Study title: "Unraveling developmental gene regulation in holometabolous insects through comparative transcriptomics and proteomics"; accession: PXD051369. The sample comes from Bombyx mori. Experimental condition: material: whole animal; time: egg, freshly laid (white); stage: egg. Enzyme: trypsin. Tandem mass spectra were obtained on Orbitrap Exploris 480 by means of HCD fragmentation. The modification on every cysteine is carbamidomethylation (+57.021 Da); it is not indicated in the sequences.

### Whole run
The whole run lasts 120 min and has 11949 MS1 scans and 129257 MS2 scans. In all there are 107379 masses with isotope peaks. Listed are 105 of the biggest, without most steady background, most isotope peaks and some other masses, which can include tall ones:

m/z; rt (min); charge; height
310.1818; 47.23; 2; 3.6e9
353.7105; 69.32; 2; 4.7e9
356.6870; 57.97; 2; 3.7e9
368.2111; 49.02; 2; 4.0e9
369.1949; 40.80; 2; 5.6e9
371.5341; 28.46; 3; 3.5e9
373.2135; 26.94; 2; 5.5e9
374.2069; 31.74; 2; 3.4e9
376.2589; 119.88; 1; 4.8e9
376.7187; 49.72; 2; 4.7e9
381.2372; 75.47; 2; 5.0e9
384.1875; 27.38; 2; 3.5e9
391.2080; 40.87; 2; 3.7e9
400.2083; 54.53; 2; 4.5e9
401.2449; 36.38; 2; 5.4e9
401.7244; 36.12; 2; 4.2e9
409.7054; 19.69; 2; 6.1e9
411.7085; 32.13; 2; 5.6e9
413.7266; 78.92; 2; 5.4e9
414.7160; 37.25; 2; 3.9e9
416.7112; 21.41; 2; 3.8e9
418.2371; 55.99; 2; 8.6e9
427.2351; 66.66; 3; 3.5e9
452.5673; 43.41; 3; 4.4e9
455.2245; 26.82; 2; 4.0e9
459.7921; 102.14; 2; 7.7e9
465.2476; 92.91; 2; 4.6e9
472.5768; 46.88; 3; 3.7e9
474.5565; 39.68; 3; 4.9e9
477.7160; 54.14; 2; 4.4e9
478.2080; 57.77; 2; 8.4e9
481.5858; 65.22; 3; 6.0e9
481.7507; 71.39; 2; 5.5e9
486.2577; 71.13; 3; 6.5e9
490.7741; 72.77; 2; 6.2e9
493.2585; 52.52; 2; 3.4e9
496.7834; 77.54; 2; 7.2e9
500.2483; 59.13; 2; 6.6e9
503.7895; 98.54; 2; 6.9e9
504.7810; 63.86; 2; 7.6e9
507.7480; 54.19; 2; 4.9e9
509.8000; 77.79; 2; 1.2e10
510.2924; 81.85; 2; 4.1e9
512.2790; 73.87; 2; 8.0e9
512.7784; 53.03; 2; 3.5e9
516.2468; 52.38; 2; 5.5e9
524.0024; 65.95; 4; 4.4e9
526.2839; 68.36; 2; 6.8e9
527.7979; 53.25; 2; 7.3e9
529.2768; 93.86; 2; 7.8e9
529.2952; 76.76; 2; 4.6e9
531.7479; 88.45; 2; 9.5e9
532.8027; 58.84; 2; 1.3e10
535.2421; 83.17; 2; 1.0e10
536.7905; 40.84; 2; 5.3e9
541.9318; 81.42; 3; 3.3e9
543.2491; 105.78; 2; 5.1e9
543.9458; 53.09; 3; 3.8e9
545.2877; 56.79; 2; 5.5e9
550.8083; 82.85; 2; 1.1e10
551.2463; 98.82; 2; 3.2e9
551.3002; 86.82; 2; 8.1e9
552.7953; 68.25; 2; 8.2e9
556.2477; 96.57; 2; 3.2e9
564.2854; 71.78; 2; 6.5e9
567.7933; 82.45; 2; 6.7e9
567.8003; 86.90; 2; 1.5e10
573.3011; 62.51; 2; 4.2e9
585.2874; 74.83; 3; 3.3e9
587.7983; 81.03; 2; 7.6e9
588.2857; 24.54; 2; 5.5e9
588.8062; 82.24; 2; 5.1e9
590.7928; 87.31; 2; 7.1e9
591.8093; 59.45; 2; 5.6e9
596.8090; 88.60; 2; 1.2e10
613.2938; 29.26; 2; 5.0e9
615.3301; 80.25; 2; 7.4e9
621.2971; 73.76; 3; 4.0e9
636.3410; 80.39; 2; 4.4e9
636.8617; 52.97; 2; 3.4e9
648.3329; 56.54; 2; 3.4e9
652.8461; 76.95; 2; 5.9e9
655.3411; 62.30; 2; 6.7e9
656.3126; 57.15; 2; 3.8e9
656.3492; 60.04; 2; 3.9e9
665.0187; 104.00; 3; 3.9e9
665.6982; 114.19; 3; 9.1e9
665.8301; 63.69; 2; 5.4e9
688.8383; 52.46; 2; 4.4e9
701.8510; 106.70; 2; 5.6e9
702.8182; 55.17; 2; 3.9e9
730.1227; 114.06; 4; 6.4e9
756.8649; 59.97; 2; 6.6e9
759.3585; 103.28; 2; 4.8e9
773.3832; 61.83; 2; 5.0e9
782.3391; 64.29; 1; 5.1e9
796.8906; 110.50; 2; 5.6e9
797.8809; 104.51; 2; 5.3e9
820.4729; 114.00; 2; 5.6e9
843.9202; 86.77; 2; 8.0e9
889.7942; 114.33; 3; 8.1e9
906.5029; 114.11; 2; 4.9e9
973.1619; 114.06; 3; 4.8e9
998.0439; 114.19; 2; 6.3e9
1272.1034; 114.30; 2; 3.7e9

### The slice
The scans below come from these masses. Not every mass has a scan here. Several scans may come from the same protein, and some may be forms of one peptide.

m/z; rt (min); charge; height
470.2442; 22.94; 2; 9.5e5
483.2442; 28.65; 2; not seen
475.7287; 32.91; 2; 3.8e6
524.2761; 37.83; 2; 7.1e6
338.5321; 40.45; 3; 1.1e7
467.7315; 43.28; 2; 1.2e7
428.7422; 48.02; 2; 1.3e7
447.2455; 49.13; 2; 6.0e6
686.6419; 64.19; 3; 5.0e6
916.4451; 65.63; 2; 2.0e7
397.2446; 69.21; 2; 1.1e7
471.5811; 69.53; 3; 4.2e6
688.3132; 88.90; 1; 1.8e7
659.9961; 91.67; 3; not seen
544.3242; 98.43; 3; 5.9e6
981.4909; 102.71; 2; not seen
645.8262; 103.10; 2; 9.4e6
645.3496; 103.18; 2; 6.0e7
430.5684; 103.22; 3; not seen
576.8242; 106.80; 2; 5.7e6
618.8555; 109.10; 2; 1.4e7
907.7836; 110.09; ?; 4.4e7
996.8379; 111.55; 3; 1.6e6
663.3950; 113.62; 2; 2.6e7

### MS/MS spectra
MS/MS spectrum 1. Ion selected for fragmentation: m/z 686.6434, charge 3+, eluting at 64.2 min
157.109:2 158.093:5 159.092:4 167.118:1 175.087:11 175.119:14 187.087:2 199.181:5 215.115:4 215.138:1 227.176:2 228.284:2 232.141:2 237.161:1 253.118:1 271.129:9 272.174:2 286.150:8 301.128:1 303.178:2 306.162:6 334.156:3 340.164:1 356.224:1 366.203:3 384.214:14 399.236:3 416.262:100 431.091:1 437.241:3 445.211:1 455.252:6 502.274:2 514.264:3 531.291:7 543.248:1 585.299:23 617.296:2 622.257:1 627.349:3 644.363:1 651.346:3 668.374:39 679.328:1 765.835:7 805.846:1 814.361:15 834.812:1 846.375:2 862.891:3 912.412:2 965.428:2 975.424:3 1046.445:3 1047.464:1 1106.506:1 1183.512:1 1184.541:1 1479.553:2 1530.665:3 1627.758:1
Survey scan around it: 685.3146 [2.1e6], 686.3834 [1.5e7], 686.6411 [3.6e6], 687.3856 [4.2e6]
Fragment assignments: {"175.119": "y1", "502.274": "y4", "617.296": "y5", "846.375": "y7", "975.424": "y8", "1046.445": "y9", "1183.512": "y10", "1530.665": "y13", "765.835": "y13 2+", "814.361": "y14 2+", "862.891": "y15 2+", "334.156": "b2", "157.109": "y1-H2O", "158.093": "y1-NH3", "805.846": "y14-NH3 2+", "306.162": "a2", "445.211": "int PPSY", "159.092": "imm W"}
Best candidate: FWPPPSYHAENDDNVNR
Probability correct: 0.99
Source protein: DRBM domain-containing protein (100499495, A0A8R2C8X4)

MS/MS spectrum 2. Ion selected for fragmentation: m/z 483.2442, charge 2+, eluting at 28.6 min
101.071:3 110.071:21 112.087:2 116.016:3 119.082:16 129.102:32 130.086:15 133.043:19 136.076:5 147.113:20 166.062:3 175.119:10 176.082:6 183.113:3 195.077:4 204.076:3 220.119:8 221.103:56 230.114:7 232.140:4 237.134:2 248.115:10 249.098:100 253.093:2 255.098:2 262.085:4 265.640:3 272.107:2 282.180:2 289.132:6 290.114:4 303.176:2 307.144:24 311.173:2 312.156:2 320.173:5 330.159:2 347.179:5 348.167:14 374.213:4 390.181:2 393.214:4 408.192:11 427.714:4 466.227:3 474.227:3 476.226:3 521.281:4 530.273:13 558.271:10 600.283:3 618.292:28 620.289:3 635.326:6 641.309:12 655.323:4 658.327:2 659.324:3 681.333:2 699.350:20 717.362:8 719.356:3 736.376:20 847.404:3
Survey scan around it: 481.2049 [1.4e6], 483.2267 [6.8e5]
Fragment assignments: {"175.119": "y1", "303.176": "y2", "374.213": "y3", "521.281": "y4", "635.326": "y5", "736.376": "y6", "230.114": "b2", "618.292": "y5-NH3", "719.356": "y6-NH3", "847.404": "y7-NH3", "101.071": "imm Q", "112.087": "imm R-NH3"}
Best candidate: TQTNFAQR
Probability correct: 0.90
Source protein: ATP-dependent 6-phosphofructokinase (A0A8R2LUF1)

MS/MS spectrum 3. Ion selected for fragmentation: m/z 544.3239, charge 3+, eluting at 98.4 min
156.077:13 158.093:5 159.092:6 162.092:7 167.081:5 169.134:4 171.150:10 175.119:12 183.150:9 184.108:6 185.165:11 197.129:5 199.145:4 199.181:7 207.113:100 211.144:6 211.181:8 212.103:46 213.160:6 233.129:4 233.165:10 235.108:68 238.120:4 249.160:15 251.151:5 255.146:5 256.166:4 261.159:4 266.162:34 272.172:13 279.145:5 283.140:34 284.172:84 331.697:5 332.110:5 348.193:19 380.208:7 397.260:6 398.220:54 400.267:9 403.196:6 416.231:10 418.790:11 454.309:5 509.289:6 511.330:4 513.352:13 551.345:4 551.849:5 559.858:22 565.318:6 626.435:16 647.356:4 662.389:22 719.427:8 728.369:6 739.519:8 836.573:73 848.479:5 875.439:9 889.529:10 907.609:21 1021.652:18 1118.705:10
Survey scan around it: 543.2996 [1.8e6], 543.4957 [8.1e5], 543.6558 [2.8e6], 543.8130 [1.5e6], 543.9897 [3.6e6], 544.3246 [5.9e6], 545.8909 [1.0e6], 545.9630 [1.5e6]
Fragment assignments: {"175.119": "y1", "272.172": "y2", "400.267": "y3", "513.352": "y4", "626.435": "y5", "739.519": "y6", "836.573": "y7", "418.790": "y7 2+", "907.609": "y8", "454.309": "y8 2+", "1021.652": "y9", "511.330": "y9 2+", "1118.705": "y10", "559.858": "y10 2+", "235.108": "b2", "348.193": "b3", "158.093": "y1-NH3", "255.146": "y2-NH3", "551.345": "y10-NH3 2+", "207.113": "a2", "183.150": "int PI-CO", "184.108": "int PN-CO", "211.144": "int PI", "212.103": "int PN", "233.165": "int FL-CO", "261.159": "int FL", "283.140": "int PNA", "551.849": "y10-NH3 2+ M+1"}
Best candidate: SFLYPNAPILLKPR isolated at M+2
Probability correct: 0.99
Source protein: Uncharacterized protein (A0A8R2QYU0)

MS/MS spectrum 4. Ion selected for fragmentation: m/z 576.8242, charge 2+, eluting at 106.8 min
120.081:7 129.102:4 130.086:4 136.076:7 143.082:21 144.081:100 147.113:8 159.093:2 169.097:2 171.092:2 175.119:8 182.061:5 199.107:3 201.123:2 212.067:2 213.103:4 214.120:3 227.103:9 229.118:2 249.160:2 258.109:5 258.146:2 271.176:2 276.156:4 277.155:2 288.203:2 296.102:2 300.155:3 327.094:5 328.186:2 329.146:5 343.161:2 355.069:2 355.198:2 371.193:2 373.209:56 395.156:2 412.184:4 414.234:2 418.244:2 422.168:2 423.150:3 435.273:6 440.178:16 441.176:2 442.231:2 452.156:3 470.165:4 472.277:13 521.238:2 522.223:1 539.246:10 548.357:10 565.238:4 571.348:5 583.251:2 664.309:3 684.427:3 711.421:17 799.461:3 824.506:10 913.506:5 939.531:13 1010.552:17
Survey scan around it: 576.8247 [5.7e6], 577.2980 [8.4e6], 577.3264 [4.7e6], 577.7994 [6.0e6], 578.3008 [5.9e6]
Fragment assignments: {"175.119": "y1", "288.203": "y2", "435.273": "y3", "548.357": "y4", "711.421": "y5", "824.506": "y6", "939.531": "y7", "143.082": "b2", "214.120": "b3", "329.146": "b4", "442.231": "b5", "271.176": "y2-NH3", "418.244": "y3-NH3", "414.234": "a5", "258.109": "int AAD", "300.155": "int ADL", "371.193": "int AADL", "120.081": "imm F", "136.076": "imm Y"}
Best candidate: AAADLYLFLR
Probability correct: 0.99
Source protein: DRBM domain-containing protein (100499494, A0A8R2M020)

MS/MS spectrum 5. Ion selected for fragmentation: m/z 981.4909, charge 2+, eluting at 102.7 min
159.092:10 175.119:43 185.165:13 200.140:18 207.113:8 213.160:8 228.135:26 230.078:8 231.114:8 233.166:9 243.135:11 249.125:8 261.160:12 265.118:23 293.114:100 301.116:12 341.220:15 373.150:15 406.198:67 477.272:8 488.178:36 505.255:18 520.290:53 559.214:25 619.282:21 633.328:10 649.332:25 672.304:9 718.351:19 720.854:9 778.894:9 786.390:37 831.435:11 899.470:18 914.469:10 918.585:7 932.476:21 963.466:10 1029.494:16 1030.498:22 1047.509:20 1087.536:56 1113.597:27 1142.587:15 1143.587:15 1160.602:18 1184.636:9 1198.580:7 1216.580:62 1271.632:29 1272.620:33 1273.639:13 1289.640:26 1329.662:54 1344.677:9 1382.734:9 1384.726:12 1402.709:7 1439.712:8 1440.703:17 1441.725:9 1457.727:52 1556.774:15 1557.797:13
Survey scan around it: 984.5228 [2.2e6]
Fragment assignments: {"175.119": "y1", "520.290": "y4", "649.332": "y5", "786.390": "y6", "899.470": "y7", "1087.536": "y9", "1216.580": "y10", "1329.662": "y11", "1457.727": "y12", "1556.774": "y13", "778.894": "y13 2+", "293.114": "b2", "406.198": "b3", "633.328": "b5", "932.476": "b8", "1198.580": "y10-H2O", "1439.712": "y12-H2O", "1440.703": "y12-NH3", "720.854": "y12-NH3 2+", "914.469": "b8-H2O", "265.118": "a2", "185.165": "int LV-CO", "200.140": "int VQ-CO", "213.160": "int LV", "228.135": "int VQ", "231.114": "int TF-H2O", "243.135": "int EL", "249.125": "int TF", "341.220": "int LVQ"}
Best candidate: YELVQIEGMIHEPTFR
Probability correct: 0.99
Source protein: DRBM domain-containing protein (100499495, A0A8R2C8X4)

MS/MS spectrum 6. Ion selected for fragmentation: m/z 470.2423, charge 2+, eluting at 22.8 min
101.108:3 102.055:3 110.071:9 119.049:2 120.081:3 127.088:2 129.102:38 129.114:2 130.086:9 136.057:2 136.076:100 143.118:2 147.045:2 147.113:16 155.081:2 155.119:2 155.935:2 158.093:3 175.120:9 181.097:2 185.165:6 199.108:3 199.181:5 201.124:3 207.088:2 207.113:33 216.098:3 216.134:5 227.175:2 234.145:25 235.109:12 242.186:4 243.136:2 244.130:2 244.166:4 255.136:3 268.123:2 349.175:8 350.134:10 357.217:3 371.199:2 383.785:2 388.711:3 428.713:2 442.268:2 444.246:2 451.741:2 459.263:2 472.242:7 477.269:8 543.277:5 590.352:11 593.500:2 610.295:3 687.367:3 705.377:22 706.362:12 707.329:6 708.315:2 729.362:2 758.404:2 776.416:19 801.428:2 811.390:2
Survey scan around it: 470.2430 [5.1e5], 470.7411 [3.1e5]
Fragment assignments: {"147.113": "y1", "234.145": "y2", "349.175": "y3", "477.269": "y4", "590.352": "y5", "705.377": "y6", "776.416": "y7", "388.711": "y7 2+", "235.109": "b2", "350.134": "b3", "129.102": "y1-H2O", "130.086": "y1-NH3", "216.134": "y2-H2O", "687.367": "y6-H2O", "758.404": "y7-H2O", "207.113": "a2", "242.186": "int LK", "244.130": "int KD", "444.246": "int LKDS", "472.242": "int DLKD", "101.108": "imm K", "136.076": "imm Y"}
Best candidate: YADLKDSK
Probability correct: 0.99
Source protein: DRBM domain-containing protein (100499495, A0A8R2C8X4)

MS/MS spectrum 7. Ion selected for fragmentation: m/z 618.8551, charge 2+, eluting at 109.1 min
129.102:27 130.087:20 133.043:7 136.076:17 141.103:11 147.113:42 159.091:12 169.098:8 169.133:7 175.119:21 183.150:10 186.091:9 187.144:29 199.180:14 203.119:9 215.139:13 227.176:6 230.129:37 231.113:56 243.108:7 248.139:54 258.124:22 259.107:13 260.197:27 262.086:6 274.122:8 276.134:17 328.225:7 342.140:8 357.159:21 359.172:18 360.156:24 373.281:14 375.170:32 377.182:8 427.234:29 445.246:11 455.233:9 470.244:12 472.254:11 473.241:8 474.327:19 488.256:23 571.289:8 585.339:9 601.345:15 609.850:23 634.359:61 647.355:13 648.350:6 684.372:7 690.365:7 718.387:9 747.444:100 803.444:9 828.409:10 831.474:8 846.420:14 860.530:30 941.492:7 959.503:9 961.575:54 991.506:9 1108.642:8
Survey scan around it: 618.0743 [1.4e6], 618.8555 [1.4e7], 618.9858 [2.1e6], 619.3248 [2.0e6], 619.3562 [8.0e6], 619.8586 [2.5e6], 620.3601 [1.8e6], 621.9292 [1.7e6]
Fragment assignments: {"147.113": "y1", "260.197": "y2", "373.281": "y3", "474.327": "y4", "634.359": "y5", "747.444": "y6", "860.530": "y7", "961.575": "y8", "1108.642": "y9", "276.134": "b2", "377.182": "b3", "129.102": "y1-H2O", "130.087": "y1-NH3", "258.124": "b2-H2O", "259.107": "b2-NH3", "359.172": "b3-H2O", "360.156": "b3-NH3", "472.254": "b4-H2O", "473.241": "b4-NH3", "585.339": "b5-H2O", "846.420": "b7-H2O", "959.503": "b8-H2O", "248.139": "a2", "609.850": "precursor-H2O 2+", "187.144": "int TI-CO", "199.180": "int II-CO", "215.139": "int TI", "227.176": "int II", "262.086": "int CT", "274.122": "int IC", "328.225": "int TII", "357.159": "int ICT-H2O", "375.170": "int ICT", "488.256": "int TIIC", "133.043": "imm C(cam)"}
Best candidate: QFTIICTLLK
Probability correct: 0.99
Source protein: DRBM domain-containing protein (100499495, A0A8R2C8X4)

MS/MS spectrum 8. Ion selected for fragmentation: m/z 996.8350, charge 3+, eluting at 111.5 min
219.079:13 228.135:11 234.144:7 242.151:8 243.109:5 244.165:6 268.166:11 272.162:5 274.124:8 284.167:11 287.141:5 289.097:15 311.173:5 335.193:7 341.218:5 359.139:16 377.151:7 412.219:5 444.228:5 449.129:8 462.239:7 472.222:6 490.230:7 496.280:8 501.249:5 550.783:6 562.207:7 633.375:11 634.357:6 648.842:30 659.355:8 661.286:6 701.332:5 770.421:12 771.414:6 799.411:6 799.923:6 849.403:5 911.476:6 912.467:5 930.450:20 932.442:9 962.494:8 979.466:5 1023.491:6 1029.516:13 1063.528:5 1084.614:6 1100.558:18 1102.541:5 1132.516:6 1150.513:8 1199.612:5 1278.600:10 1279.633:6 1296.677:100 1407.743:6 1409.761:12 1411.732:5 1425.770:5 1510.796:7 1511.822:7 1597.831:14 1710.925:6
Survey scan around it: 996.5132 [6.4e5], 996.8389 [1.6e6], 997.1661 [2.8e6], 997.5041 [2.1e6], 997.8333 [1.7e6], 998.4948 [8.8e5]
Fragment assignments: {"234.144": "y2", "335.193": "y3", "770.421": "y8", "930.450": "y9", "1029.516": "y10", "1100.558": "y11", "550.783": "y11 2+", "1199.612": "y12", "1296.677": "y13", "648.842": "y13 2+", "1409.761": "y14", "1510.796": "y15", "1597.831": "y16", "799.411": "y16 2+", "1710.925": "y17", "219.079": "b2", "377.151": "b4", "490.230": "b5", "1150.513": "b10", "1279.633": "y13-NH3", "911.476": "y18-NH3 2+", "359.139": "b4-H2O", "472.222": "b5-H2O", "1132.516": "b10-H2O", "462.239": "a5", "228.135": "int VQ", "242.151": "int QL", "268.166": "int PVA", "272.162": "int TGL", "274.124": "int LC", "289.097": "int CQ", "341.218": "int LVQ", "449.129": "int CQC", "501.249": "int QCLV"}
Best candidate: SMTGLCQCLVQLSTLPVAVCHGAGLTSK
Probability correct: 0.99
Source protein: DRBM domain-containing protein (100499495, A0A8R2C8X4)

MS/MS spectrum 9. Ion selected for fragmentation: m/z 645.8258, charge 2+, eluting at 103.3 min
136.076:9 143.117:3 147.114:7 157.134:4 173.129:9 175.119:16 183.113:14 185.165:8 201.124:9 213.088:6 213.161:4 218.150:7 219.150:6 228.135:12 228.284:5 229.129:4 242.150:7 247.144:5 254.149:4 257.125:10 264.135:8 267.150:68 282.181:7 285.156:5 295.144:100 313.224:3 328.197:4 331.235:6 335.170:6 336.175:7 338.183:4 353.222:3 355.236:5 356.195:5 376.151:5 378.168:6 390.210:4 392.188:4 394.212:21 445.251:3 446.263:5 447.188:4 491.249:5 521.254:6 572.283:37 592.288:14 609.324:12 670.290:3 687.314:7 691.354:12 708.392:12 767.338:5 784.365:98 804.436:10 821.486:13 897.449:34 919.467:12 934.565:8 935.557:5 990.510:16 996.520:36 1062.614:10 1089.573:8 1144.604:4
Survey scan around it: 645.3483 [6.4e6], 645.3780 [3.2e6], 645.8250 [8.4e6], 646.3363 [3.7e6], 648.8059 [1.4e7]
Fragment assignments: {"175.119": "y1", "338.183": "y2", "572.283": "y4", "687.314": "y5", "784.365": "y6", "897.449": "y7", "996.520": "y8", "295.144": "b2", "394.212": "b3", "670.290": "y5-NH3", "767.338": "y6-NH3", "267.150": "a2", "185.165": "int VL-CO", "213.088": "int PD", "213.161": "int VL", "219.150": "int FV-CO", "247.144": "int FV", "376.151": "int PDY", "447.188": "int PDYA", "136.076": "imm Y"}
Best candidate: FFVLPDYAYR
Probability correct: 0.90
Source protein: Uncharacterized protein (A0A8R2QYU0)
Probably co-isolated: GAVGALLVYDIAK/2 at m/z 645.38, with y1 147.114, y2 218.150, b3 228.135, b4 285.156, y3 331.235, b5 356.195, y4 446.263, y5 609.324, y6 708.392, y8 934.565

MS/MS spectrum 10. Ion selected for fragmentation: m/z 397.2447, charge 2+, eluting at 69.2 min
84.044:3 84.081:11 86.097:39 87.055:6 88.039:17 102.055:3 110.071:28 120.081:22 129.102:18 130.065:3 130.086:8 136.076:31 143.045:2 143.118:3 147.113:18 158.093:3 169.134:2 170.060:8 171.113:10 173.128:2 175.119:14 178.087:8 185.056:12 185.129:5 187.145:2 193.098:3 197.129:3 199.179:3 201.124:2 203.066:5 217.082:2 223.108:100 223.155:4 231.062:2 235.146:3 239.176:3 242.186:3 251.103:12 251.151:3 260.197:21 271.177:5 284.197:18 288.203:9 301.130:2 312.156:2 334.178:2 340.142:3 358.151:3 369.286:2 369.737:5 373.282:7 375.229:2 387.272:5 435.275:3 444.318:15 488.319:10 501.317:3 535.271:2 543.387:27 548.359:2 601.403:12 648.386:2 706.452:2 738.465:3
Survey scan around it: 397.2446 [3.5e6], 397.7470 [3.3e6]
Fragment assignments: {"147.113": "y1", "260.197": "y2", "373.282": "y3", "444.318": "y4", "543.387": "y5", "706.452": "y6", "251.103": "b2", "129.102": "y1-H2O", "130.086": "y1-NH3", "242.186": "y2-H2O", "223.108": "a2", "143.118": "int VA-CO", "171.113": "int VA", "185.129": "int AL", "284.197": "int VAL", "334.178": "int YVA", "84.081": "imm K-NH3", "86.097": "imm L/I", "136.076": "imm Y"}
Best candidate: SYVALLK
Probability correct: 0.99
Source protein: DRBM domain-containing protein (100499494, A0A8R2M020)

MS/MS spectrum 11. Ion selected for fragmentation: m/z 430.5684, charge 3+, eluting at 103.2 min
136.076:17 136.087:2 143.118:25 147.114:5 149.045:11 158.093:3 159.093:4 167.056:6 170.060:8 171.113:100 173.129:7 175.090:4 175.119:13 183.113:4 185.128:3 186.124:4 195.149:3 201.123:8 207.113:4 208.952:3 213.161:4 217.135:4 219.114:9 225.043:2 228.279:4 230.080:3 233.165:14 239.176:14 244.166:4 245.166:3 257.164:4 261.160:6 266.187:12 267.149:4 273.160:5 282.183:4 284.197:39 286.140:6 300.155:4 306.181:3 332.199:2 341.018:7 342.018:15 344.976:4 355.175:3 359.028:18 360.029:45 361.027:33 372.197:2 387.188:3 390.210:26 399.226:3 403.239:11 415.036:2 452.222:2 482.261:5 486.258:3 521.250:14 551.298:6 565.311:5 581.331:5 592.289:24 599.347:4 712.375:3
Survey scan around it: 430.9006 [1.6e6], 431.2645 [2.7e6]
Fragment assignments: {"175.119": "y1", "390.210": "y4", "521.250": "y5", "592.289": "y6", "201.123": "b2", "486.258": "b5", "158.093": "y1-NH3", "372.197": "y4-H2O", "183.113": "b2-H2O", "282.183": "b3-H2O", "581.331": "b6-H2O", "173.129": "a2"}
Best candidate: VTVADLVAMGTGR
Probability correct: 0.99
Source protein: DRBM domain-containing protein (100499495, A0A8R2C8X4)

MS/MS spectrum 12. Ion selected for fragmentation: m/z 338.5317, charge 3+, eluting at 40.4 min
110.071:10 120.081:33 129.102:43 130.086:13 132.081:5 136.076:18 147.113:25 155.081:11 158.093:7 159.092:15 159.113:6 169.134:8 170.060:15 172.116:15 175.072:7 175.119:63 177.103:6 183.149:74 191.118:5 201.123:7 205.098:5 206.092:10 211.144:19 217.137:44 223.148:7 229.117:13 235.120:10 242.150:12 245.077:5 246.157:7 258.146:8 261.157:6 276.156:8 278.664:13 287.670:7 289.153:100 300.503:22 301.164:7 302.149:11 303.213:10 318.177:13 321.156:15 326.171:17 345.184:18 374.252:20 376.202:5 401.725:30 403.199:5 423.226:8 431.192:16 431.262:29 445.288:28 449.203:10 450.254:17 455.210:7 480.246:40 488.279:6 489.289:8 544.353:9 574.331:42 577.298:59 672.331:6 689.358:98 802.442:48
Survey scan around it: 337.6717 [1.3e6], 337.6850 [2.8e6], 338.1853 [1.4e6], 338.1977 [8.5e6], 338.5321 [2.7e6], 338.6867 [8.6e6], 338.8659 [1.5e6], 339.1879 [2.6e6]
Fragment assignments: {"175.119": "y1", "303.213": "y2", "374.252": "y3", "445.288": "y4", "223.148": "y4 2+", "574.331": "y5", "287.670": "y5 2+", "689.358": "y6", "345.184": "y6 2+", "802.442": "y7", "401.725": "y7 2+", "450.254": "y8 2+", "300.503": "y8 3+", "211.144": "b2", "158.093": "y1-NH3", "278.664": "y5-H2O 2+", "672.331": "y6-NH3", "183.149": "a2", "201.123": "int LD-CO", "229.117": "int LD", "245.077": "int DE", "326.171": "int PLD", "455.210": "int PLDE"}
Best candidate: LPLDEAAKR isolated at M+1
Probability correct: 0.99
Source protein: DRBM domain-containing protein (100499495, A0A8R2C8X4)

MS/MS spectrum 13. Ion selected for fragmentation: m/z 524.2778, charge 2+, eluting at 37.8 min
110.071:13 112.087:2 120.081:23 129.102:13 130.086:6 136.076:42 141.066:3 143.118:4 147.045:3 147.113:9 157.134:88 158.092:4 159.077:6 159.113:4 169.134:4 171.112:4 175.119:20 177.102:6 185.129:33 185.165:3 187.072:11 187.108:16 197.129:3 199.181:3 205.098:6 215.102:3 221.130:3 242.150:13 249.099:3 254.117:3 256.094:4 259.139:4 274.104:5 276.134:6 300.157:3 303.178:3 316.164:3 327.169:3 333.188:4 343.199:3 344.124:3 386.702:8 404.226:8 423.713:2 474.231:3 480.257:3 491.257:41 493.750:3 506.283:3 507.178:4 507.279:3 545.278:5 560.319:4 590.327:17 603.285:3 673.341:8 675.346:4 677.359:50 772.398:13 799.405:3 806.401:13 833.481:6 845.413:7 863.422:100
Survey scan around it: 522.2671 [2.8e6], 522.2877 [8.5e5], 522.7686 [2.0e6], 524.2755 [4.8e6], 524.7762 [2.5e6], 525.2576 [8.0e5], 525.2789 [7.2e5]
Fragment assignments: {"175.119": "y1", "333.188": "y3", "404.226": "y4", "491.257": "y5", "590.327": "y6", "677.359": "y7", "806.401": "y8", "863.422": "y9", "185.129": "b2", "242.150": "b3", "158.092": "y1-NH3", "316.164": "y3-NH3", "474.231": "y5-NH3", "845.413": "y9-H2O", "157.134": "a2", "141.066": "int SA-H2O", "143.118": "int LG-CO", "159.077": "int SA", "159.113": "int SV-CO", "171.112": "int LG", "187.072": "int GE", "187.108": "int SV", "256.094": "int GES-H2O", "274.104": "int GES", "300.157": "int LGE", "112.087": "imm R-NH3"}
Best candidate: ALGESVSASAR
Probability correct: 0.99
Source protein: DRBM domain-containing protein (100499494, A0A8R2M020)

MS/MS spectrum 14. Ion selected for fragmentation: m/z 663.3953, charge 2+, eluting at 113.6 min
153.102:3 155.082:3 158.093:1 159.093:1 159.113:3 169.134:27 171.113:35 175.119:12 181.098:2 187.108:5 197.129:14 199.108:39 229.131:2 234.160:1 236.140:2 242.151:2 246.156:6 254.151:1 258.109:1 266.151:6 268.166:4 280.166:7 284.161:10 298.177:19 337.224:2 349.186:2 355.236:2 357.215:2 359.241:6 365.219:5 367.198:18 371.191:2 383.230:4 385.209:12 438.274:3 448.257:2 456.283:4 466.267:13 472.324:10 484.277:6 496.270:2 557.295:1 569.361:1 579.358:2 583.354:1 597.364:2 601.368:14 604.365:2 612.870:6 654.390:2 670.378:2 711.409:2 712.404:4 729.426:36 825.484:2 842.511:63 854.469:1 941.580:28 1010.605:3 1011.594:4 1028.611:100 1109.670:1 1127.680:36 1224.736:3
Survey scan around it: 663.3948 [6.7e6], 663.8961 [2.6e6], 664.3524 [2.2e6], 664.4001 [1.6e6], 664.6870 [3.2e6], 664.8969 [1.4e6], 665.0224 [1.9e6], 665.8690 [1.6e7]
Fragment assignments: {"175.119": "y1", "246.156": "y2", "359.241": "y3", "472.324": "y4", "601.368": "y5", "729.426": "y6", "365.219": "y6 2+", "842.511": "y7", "941.580": "y8", "1028.611": "y9", "1127.680": "y10", "1224.736": "y11", "612.870": "y11 2+", "199.108": "b2", "298.177": "b3", "385.209": "b4", "484.277": "b5", "597.364": "b6", "854.469": "b8", "158.093": "y1-NH3", "229.131": "y2-NH3", "583.354": "y5-H2O", "711.409": "y6-H2O", "712.404": "y6-NH3", "825.484": "y7-NH3", "1010.605": "y9-H2O", "1011.594": "y9-NH3", "1109.670": "y10-H2O", "181.098": "b2-H2O", "280.166": "b3-H2O", "367.198": "b4-H2O", "466.267": "b5-H2O", "171.113": "a2", "357.215": "a4", "456.283": "a5", "654.390": "precursor-H2O 2+", "159.113": "int VS-CO", "169.134": "int PV-CO", "187.108": "int VS", "197.129": "int PV", "242.151": "int LQ", "258.109": "int QE", "266.151": "int PVS-H2O", "284.161": "int PVS", "371.191": "int LQE", "383.230": "int PVSV"}
Best candidate: TPVSVLQELLAR
Probability correct: 0.99
Source protein: DRBM domain-containing protein (100499495, A0A8R2C8X4)

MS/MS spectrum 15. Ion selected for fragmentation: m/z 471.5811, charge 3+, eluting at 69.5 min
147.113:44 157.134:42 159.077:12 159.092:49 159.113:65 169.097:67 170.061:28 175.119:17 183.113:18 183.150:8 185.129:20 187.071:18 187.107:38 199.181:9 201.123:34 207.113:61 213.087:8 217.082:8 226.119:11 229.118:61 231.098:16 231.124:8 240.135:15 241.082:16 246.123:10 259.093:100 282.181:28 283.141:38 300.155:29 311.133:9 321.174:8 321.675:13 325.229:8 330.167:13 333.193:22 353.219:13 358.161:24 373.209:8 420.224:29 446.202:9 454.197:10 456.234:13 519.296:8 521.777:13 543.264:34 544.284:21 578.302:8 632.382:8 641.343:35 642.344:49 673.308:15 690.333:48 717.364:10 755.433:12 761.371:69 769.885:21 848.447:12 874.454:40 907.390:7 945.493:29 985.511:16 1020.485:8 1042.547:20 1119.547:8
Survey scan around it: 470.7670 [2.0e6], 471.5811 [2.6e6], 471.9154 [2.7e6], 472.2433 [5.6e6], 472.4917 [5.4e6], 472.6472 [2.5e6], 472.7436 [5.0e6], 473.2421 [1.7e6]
Fragment assignments: {"175.119": "y1", "456.234": "y4", "543.264": "y5", "690.333": "y6", "761.371": "y7", "874.454": "y8", "945.493": "y9", "1042.547": "y10", "521.777": "y10 2+", "229.118": "b2", "300.155": "b3", "673.308": "y6-NH3", "201.123": "a2", "240.135": "int AAP", "282.181": "int PAL", "353.219": "int APAL"}
Best candidate: LDAAPALAFSGHSR
Probability correct: 0.99
Source protein: DRBM domain-containing protein (100499494, A0A8R2M020)

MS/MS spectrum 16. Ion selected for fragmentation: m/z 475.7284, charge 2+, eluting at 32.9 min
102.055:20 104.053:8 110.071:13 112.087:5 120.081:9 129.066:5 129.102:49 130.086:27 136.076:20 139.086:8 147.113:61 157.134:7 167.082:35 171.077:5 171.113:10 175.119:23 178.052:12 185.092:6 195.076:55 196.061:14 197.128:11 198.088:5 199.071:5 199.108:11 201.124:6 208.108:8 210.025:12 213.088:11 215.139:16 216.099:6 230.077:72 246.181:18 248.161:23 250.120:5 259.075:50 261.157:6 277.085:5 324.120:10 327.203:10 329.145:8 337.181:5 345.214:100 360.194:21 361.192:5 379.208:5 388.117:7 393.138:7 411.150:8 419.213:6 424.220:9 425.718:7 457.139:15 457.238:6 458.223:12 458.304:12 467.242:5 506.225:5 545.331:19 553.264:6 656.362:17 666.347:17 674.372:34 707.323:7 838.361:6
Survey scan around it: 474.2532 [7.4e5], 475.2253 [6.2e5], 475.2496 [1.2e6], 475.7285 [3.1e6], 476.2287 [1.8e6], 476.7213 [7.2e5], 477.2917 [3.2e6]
Fragment assignments: {"147.113": "y1", "248.161": "y2", "345.214": "y3", "545.331": "y5", "674.372": "y6", "277.085": "b2", "129.102": "y1-H2O", "130.086": "y1-NH3", "327.203": "y3-H2O", "656.362": "y6-H2O", "213.088": "b2-CH4SO", "259.075": "b2-H2O", "388.117": "b3-H2O", "102.055": "a1", "104.053": "imm M"}
Best candidate: EM[Oxidation]ESLPTK
Probability correct: 0.99
Source protein: DRBM domain-containing protein (100499495, A0A8R2C8X4)

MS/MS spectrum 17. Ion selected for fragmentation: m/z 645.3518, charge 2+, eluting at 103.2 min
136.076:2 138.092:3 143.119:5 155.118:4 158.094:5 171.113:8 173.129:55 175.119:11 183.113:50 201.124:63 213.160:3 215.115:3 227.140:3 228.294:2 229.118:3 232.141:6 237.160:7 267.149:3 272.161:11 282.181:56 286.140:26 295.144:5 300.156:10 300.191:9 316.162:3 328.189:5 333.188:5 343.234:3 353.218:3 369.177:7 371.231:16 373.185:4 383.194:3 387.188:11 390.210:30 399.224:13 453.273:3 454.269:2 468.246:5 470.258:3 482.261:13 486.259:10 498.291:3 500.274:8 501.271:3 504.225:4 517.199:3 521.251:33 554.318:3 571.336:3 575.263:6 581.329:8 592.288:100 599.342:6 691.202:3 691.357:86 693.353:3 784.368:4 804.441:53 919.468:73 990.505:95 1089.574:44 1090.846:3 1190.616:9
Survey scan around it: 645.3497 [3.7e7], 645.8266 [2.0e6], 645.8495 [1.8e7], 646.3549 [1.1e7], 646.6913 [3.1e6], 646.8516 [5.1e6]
The same neutral mass as scan 11, in a different charge state and at about the same time. Shared peaks include that scan's b2, b5, y1, y4, y5 and y6.
Fragment assignments: {"175.119": "y1", "232.141": "y2", "333.188": "y3", "390.210": "y4", "521.251": "y5", "592.288": "y6", "691.357": "y7", "804.441": "y8", "919.468": "y9", "990.505": "y10", "1089.574": "y11", "1190.616": "y12", "201.124": "b2", "300.191": "b3", "371.231": "b4", "486.259": "b5", "599.342": "b6", "158.094": "y1-NH3", "215.115": "y2-NH3", "316.162": "y3-NH3", "373.185": "y4-NH3", "504.225": "y5-NH3", "575.263": "y6-NH3", "183.113": "b2-H2O", "282.181": "b3-H2O", "353.218": "b4-H2O", "468.246": "b5-H2O", "581.329": "b6-H2O", "173.129": "a2", "343.234": "a4", "143.119": "int VA-CO", "171.113": "int VA", "213.160": "int LV", "229.118": "int DL", "272.161": "int TVA", "286.140": "int VAD", "300.156": "int ADL", "328.189": "int DLV", "387.188": "int TVAD", "399.224": "int VADL"}
Best candidate: VTVADLVAMGTGR
Probability correct: 0.90
Source protein: DRBM domain-containing protein (100499495, A0A8R2C8X4)

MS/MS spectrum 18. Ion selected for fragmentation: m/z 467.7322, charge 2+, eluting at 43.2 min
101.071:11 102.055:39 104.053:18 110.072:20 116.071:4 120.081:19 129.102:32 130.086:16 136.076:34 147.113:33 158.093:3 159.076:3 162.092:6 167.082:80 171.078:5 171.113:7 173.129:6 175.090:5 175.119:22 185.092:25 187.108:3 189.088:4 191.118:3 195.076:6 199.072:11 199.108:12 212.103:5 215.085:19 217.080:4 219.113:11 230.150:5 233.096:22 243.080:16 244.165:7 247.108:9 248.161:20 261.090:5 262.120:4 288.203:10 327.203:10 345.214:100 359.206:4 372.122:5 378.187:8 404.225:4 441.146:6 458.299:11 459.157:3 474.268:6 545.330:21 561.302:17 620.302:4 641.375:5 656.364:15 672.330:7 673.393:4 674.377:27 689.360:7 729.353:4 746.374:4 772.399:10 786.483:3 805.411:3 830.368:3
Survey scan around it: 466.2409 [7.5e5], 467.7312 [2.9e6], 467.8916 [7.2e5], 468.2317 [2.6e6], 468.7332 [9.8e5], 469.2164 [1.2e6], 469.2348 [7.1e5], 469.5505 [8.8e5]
Against scan 16, this peptide measures about 15.99 Da lighter. Recurring here: that scan's y1, y2, y3, y5 and y6. Shifted by that mass: scan 16's b2 to 261.090.
Fragment assignments: {"147.113": "y1", "248.161": "y2", "345.214": "y3", "458.299": "y4", "545.330": "y5", "674.377": "y6", "805.411": "y7", "261.090": "b2", "129.102": "y1-H2O", "130.086": "y1-NH3", "230.150": "y2-H2O", "327.203": "y3-H2O", "656.364": "y6-H2O", "243.080": "b2-H2O", "372.122": "b3-H2O", "459.157": "b4-H2O", "102.055": "a1", "233.096": "a2", "171.113": "int PT-CO", "199.108": "int PT", "104.053": "imm M"}
Best candidate: EMESLPTK
Probability correct: 0.99
Source protein: DRBM domain-containing protein (100499495, A0A8R2C8X4)

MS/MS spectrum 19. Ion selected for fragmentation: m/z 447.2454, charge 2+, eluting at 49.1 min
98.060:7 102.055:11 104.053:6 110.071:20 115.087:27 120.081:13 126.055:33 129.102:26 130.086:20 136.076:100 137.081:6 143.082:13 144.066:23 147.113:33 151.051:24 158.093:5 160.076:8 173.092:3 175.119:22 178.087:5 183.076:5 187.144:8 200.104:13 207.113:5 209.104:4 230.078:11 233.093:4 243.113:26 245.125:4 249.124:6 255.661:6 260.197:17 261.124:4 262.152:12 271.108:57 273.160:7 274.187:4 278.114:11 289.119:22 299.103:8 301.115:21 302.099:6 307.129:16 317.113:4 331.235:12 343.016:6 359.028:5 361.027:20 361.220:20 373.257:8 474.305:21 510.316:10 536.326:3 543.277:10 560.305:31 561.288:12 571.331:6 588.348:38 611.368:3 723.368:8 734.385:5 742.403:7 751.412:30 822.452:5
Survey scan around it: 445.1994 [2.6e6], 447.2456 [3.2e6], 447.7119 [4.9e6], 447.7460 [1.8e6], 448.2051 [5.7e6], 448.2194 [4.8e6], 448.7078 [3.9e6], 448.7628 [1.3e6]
Fragment assignments: {"175.119": "y1", "262.152": "y2", "361.220": "y3", "474.305": "y4", "588.348": "y5", "751.412": "y6", "822.452": "y7", "143.082": "b2", "158.093": "y1-NH3", "245.125": "y2-NH3", "734.385": "y6-NH3", "115.087": "a2", "136.076": "imm Y", "137.081": "imm Y M+1"}
Best candidate: AAYNLVSR
Probability correct: 0.99
Source protein: ATP-dependent 6-phosphofructokinase (A0A8R2LUF1)

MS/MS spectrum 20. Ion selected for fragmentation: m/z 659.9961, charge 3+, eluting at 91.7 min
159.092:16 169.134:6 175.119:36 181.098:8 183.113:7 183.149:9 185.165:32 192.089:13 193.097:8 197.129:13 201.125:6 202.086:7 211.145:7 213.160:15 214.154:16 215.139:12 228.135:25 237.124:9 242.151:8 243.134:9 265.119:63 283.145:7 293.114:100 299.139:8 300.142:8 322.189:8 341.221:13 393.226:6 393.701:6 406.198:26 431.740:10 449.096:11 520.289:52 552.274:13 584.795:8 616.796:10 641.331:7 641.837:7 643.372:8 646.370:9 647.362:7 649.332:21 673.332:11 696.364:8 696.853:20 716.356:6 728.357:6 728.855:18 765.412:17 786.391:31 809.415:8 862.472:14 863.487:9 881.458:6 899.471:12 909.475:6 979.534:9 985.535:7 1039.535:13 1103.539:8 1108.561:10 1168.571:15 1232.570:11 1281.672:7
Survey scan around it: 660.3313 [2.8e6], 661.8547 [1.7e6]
Compared with scan 5, this peptide measures about 16.00 Da heavier. Shared peaks include that scan's b2, b3, y1, y4, y5, y6 and y7. Moved by the same mass: that scan's y9 to 1103.539, y10 to 1232.570.
Fragment assignments: {"175.119": "y1", "322.189": "y2", "520.289": "y4", "649.332": "y5", "786.391": "y6", "393.701": "y6 2+", "899.471": "y7", "1103.539": "y9", "552.274": "y9 2+", "1232.570": "y10", "616.796": "y10 2+", "673.332": "y11 2+", "293.114": "b2", "406.198": "b3", "881.458": "y7-H2O", "1039.535": "y9-CH4SO", "1168.571": "y10-CH4SO", "584.795": "y10-CH4SO 2+", "641.331": "y11-CH4SO 2+", "728.357": "y12-H2O 2+", "728.855": "y12-NH3 2+", "265.119": "a2", "185.165": "int LV-CO", "213.160": "int LV", "214.154": "int QI-CO", "215.139": "int EL-CO", "228.135": "int VQ", "242.151": "int QI", "243.134": "int EL", "341.221": "int LVQ", "641.837": "y11-CH4SO 2+ M+1"}
Best candidate: YELVQIEGM[Oxidation]IHEPTFR
Probability correct: 0.99
Source protein: DRBM domain-containing protein (100499495, A0A8R2C8X4)

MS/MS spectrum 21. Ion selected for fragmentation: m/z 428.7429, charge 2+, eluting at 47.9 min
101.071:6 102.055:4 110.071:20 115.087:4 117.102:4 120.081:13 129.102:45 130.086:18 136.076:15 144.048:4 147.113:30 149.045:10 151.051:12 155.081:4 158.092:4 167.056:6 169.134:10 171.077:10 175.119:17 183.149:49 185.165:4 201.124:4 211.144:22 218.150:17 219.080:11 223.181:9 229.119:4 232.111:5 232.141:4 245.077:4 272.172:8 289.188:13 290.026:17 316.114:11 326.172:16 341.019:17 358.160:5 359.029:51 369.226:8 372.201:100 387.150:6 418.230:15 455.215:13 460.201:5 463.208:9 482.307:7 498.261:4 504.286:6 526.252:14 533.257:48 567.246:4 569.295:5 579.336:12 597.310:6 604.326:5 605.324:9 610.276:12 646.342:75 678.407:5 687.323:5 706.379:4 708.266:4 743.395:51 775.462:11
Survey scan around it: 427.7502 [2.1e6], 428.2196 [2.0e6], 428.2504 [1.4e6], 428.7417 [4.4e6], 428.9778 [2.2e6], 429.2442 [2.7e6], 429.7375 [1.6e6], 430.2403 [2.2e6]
Fragment assignments: {"147.113": "y1", "218.150": "y2", "289.188": "y3", "418.230": "y4", "533.257": "y5", "646.342": "y6", "743.395": "y7", "372.201": "y7 2+", "211.144": "b2", "129.102": "y1-H2O", "130.086": "y1-NH3", "201.124": "y2-NH3", "183.149": "a2", "229.119": "int LD", "245.077": "int DE", "316.114": "int DEA", "326.172": "int PLD", "358.160": "int LDE", "387.150": "int DEAA", "455.215": "int PLDE", "526.252": "int PLDEA", "102.055": "imm E"}
Best candidate: LPLDEAAK
Probability correct: 0.99
Source protein: DRBM domain-containing protein (100499495, A0A8R2C8X4)

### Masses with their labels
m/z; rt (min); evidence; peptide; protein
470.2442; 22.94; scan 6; YADLKDSK; DRBM domain-containing protein (A0A8R2C8X4)
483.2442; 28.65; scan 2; TQTNFAQR; ATP-dependent 6-phosphofructokinase (A0A8R2LUF1)
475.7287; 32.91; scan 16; EM[Oxidation]ESLPTK; DRBM domain-containing protein (A0A8R2C8X4)
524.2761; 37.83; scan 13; ALGESVSASAR; DRBM domain-containing protein (A0A8R2M020)
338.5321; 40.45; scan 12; LPLDEAAKR isolated at M+1; DRBM domain-containing protein (A0A8R2C8X4)
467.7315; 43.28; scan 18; EMESLPTK; DRBM domain-containing protein (A0A8R2C8X4)
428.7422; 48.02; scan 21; LPLDEAAK; DRBM domain-containing protein (A0A8R2C8X4)
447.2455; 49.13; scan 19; AAYNLVSR; ATP-dependent 6-phosphofructokinase (A0A8R2LUF1)
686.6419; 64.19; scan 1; FWPPPSYHAENDDNVNR; DRBM domain-containing protein (A0A8R2C8X4)
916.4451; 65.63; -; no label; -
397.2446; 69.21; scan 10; SYVALLK; DRBM domain-containing protein (A0A8R2M020)
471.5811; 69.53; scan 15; LDAAPALAFSGHSR; DRBM domain-containing protein (A0A8R2M020)
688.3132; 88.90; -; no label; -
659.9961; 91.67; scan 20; YELVQIEGM[Oxidation]IHEPTFR; DRBM domain-containing protein (A0A8R2C8X4)
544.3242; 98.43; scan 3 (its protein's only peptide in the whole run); SFLYPNAPILLKPR isolated at M+2; Uncharacterized protein (A0A8R2QYU0) (rests on one peptide)
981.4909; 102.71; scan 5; YELVQIEGMIHEPTFR; DRBM domain-containing protein (A0A8R2C8X4)
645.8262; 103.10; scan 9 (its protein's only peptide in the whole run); FFVLPDYAYR; Uncharacterized protein (A0A8R2QYU0) (rests on one peptide)
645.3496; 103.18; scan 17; VTVADLVAMGTGR; DRBM domain-containing protein (A0A8R2C8X4)
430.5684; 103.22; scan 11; VTVADLVAMGTGR; DRBM domain-containing protein (A0A8R2C8X4)
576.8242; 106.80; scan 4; AAADLYLFLR; DRBM domain-containing protein (A0A8R2M020)
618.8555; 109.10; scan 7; QFTIICTLLK; DRBM domain-containing protein (A0A8R2C8X4)
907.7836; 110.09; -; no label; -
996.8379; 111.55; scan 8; SMTGLCQCLVQLSTLPVAVCHGAGLTSK; DRBM domain-containing protein (A0A8R2C8X4)
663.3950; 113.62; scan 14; TPVSVLQELLAR; DRBM domain-containing protein (A0A8R2C8X4)

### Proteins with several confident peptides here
- Scans 1, 5, 6, 7, 8, 11, 12, 14, 16, 17, 18, 20 and 21: 10 peptides of DRBM domain-containing protein (100499495, A0A8R2C8X4). These scans cover residues 56-64, 68-87, 94-109, 112-124, 185-201, 211-220, 265-272 and 338-365 of its 385 residues.
- Scans 2 and 19: 2 peptides of ATP-dependent 6-phosphofructokinase (A0A8R2LUF1). These scans cover residues 103-110 and 731-738 of its 782 residues.
- Scans 3 and 9: 2 peptides of Uncharacterized protein (A0A8R2QYU0). These scans cover residues 231-240 and 417-430 of its 594 residues.
- Scans 4, 10, 13 and 15: 4 peptides of DRBM domain-containing protein (100499494, A0A8R2M020). These scans cover residues 41-51, 108-114, 166-175 and 301-314 of its 340 residues.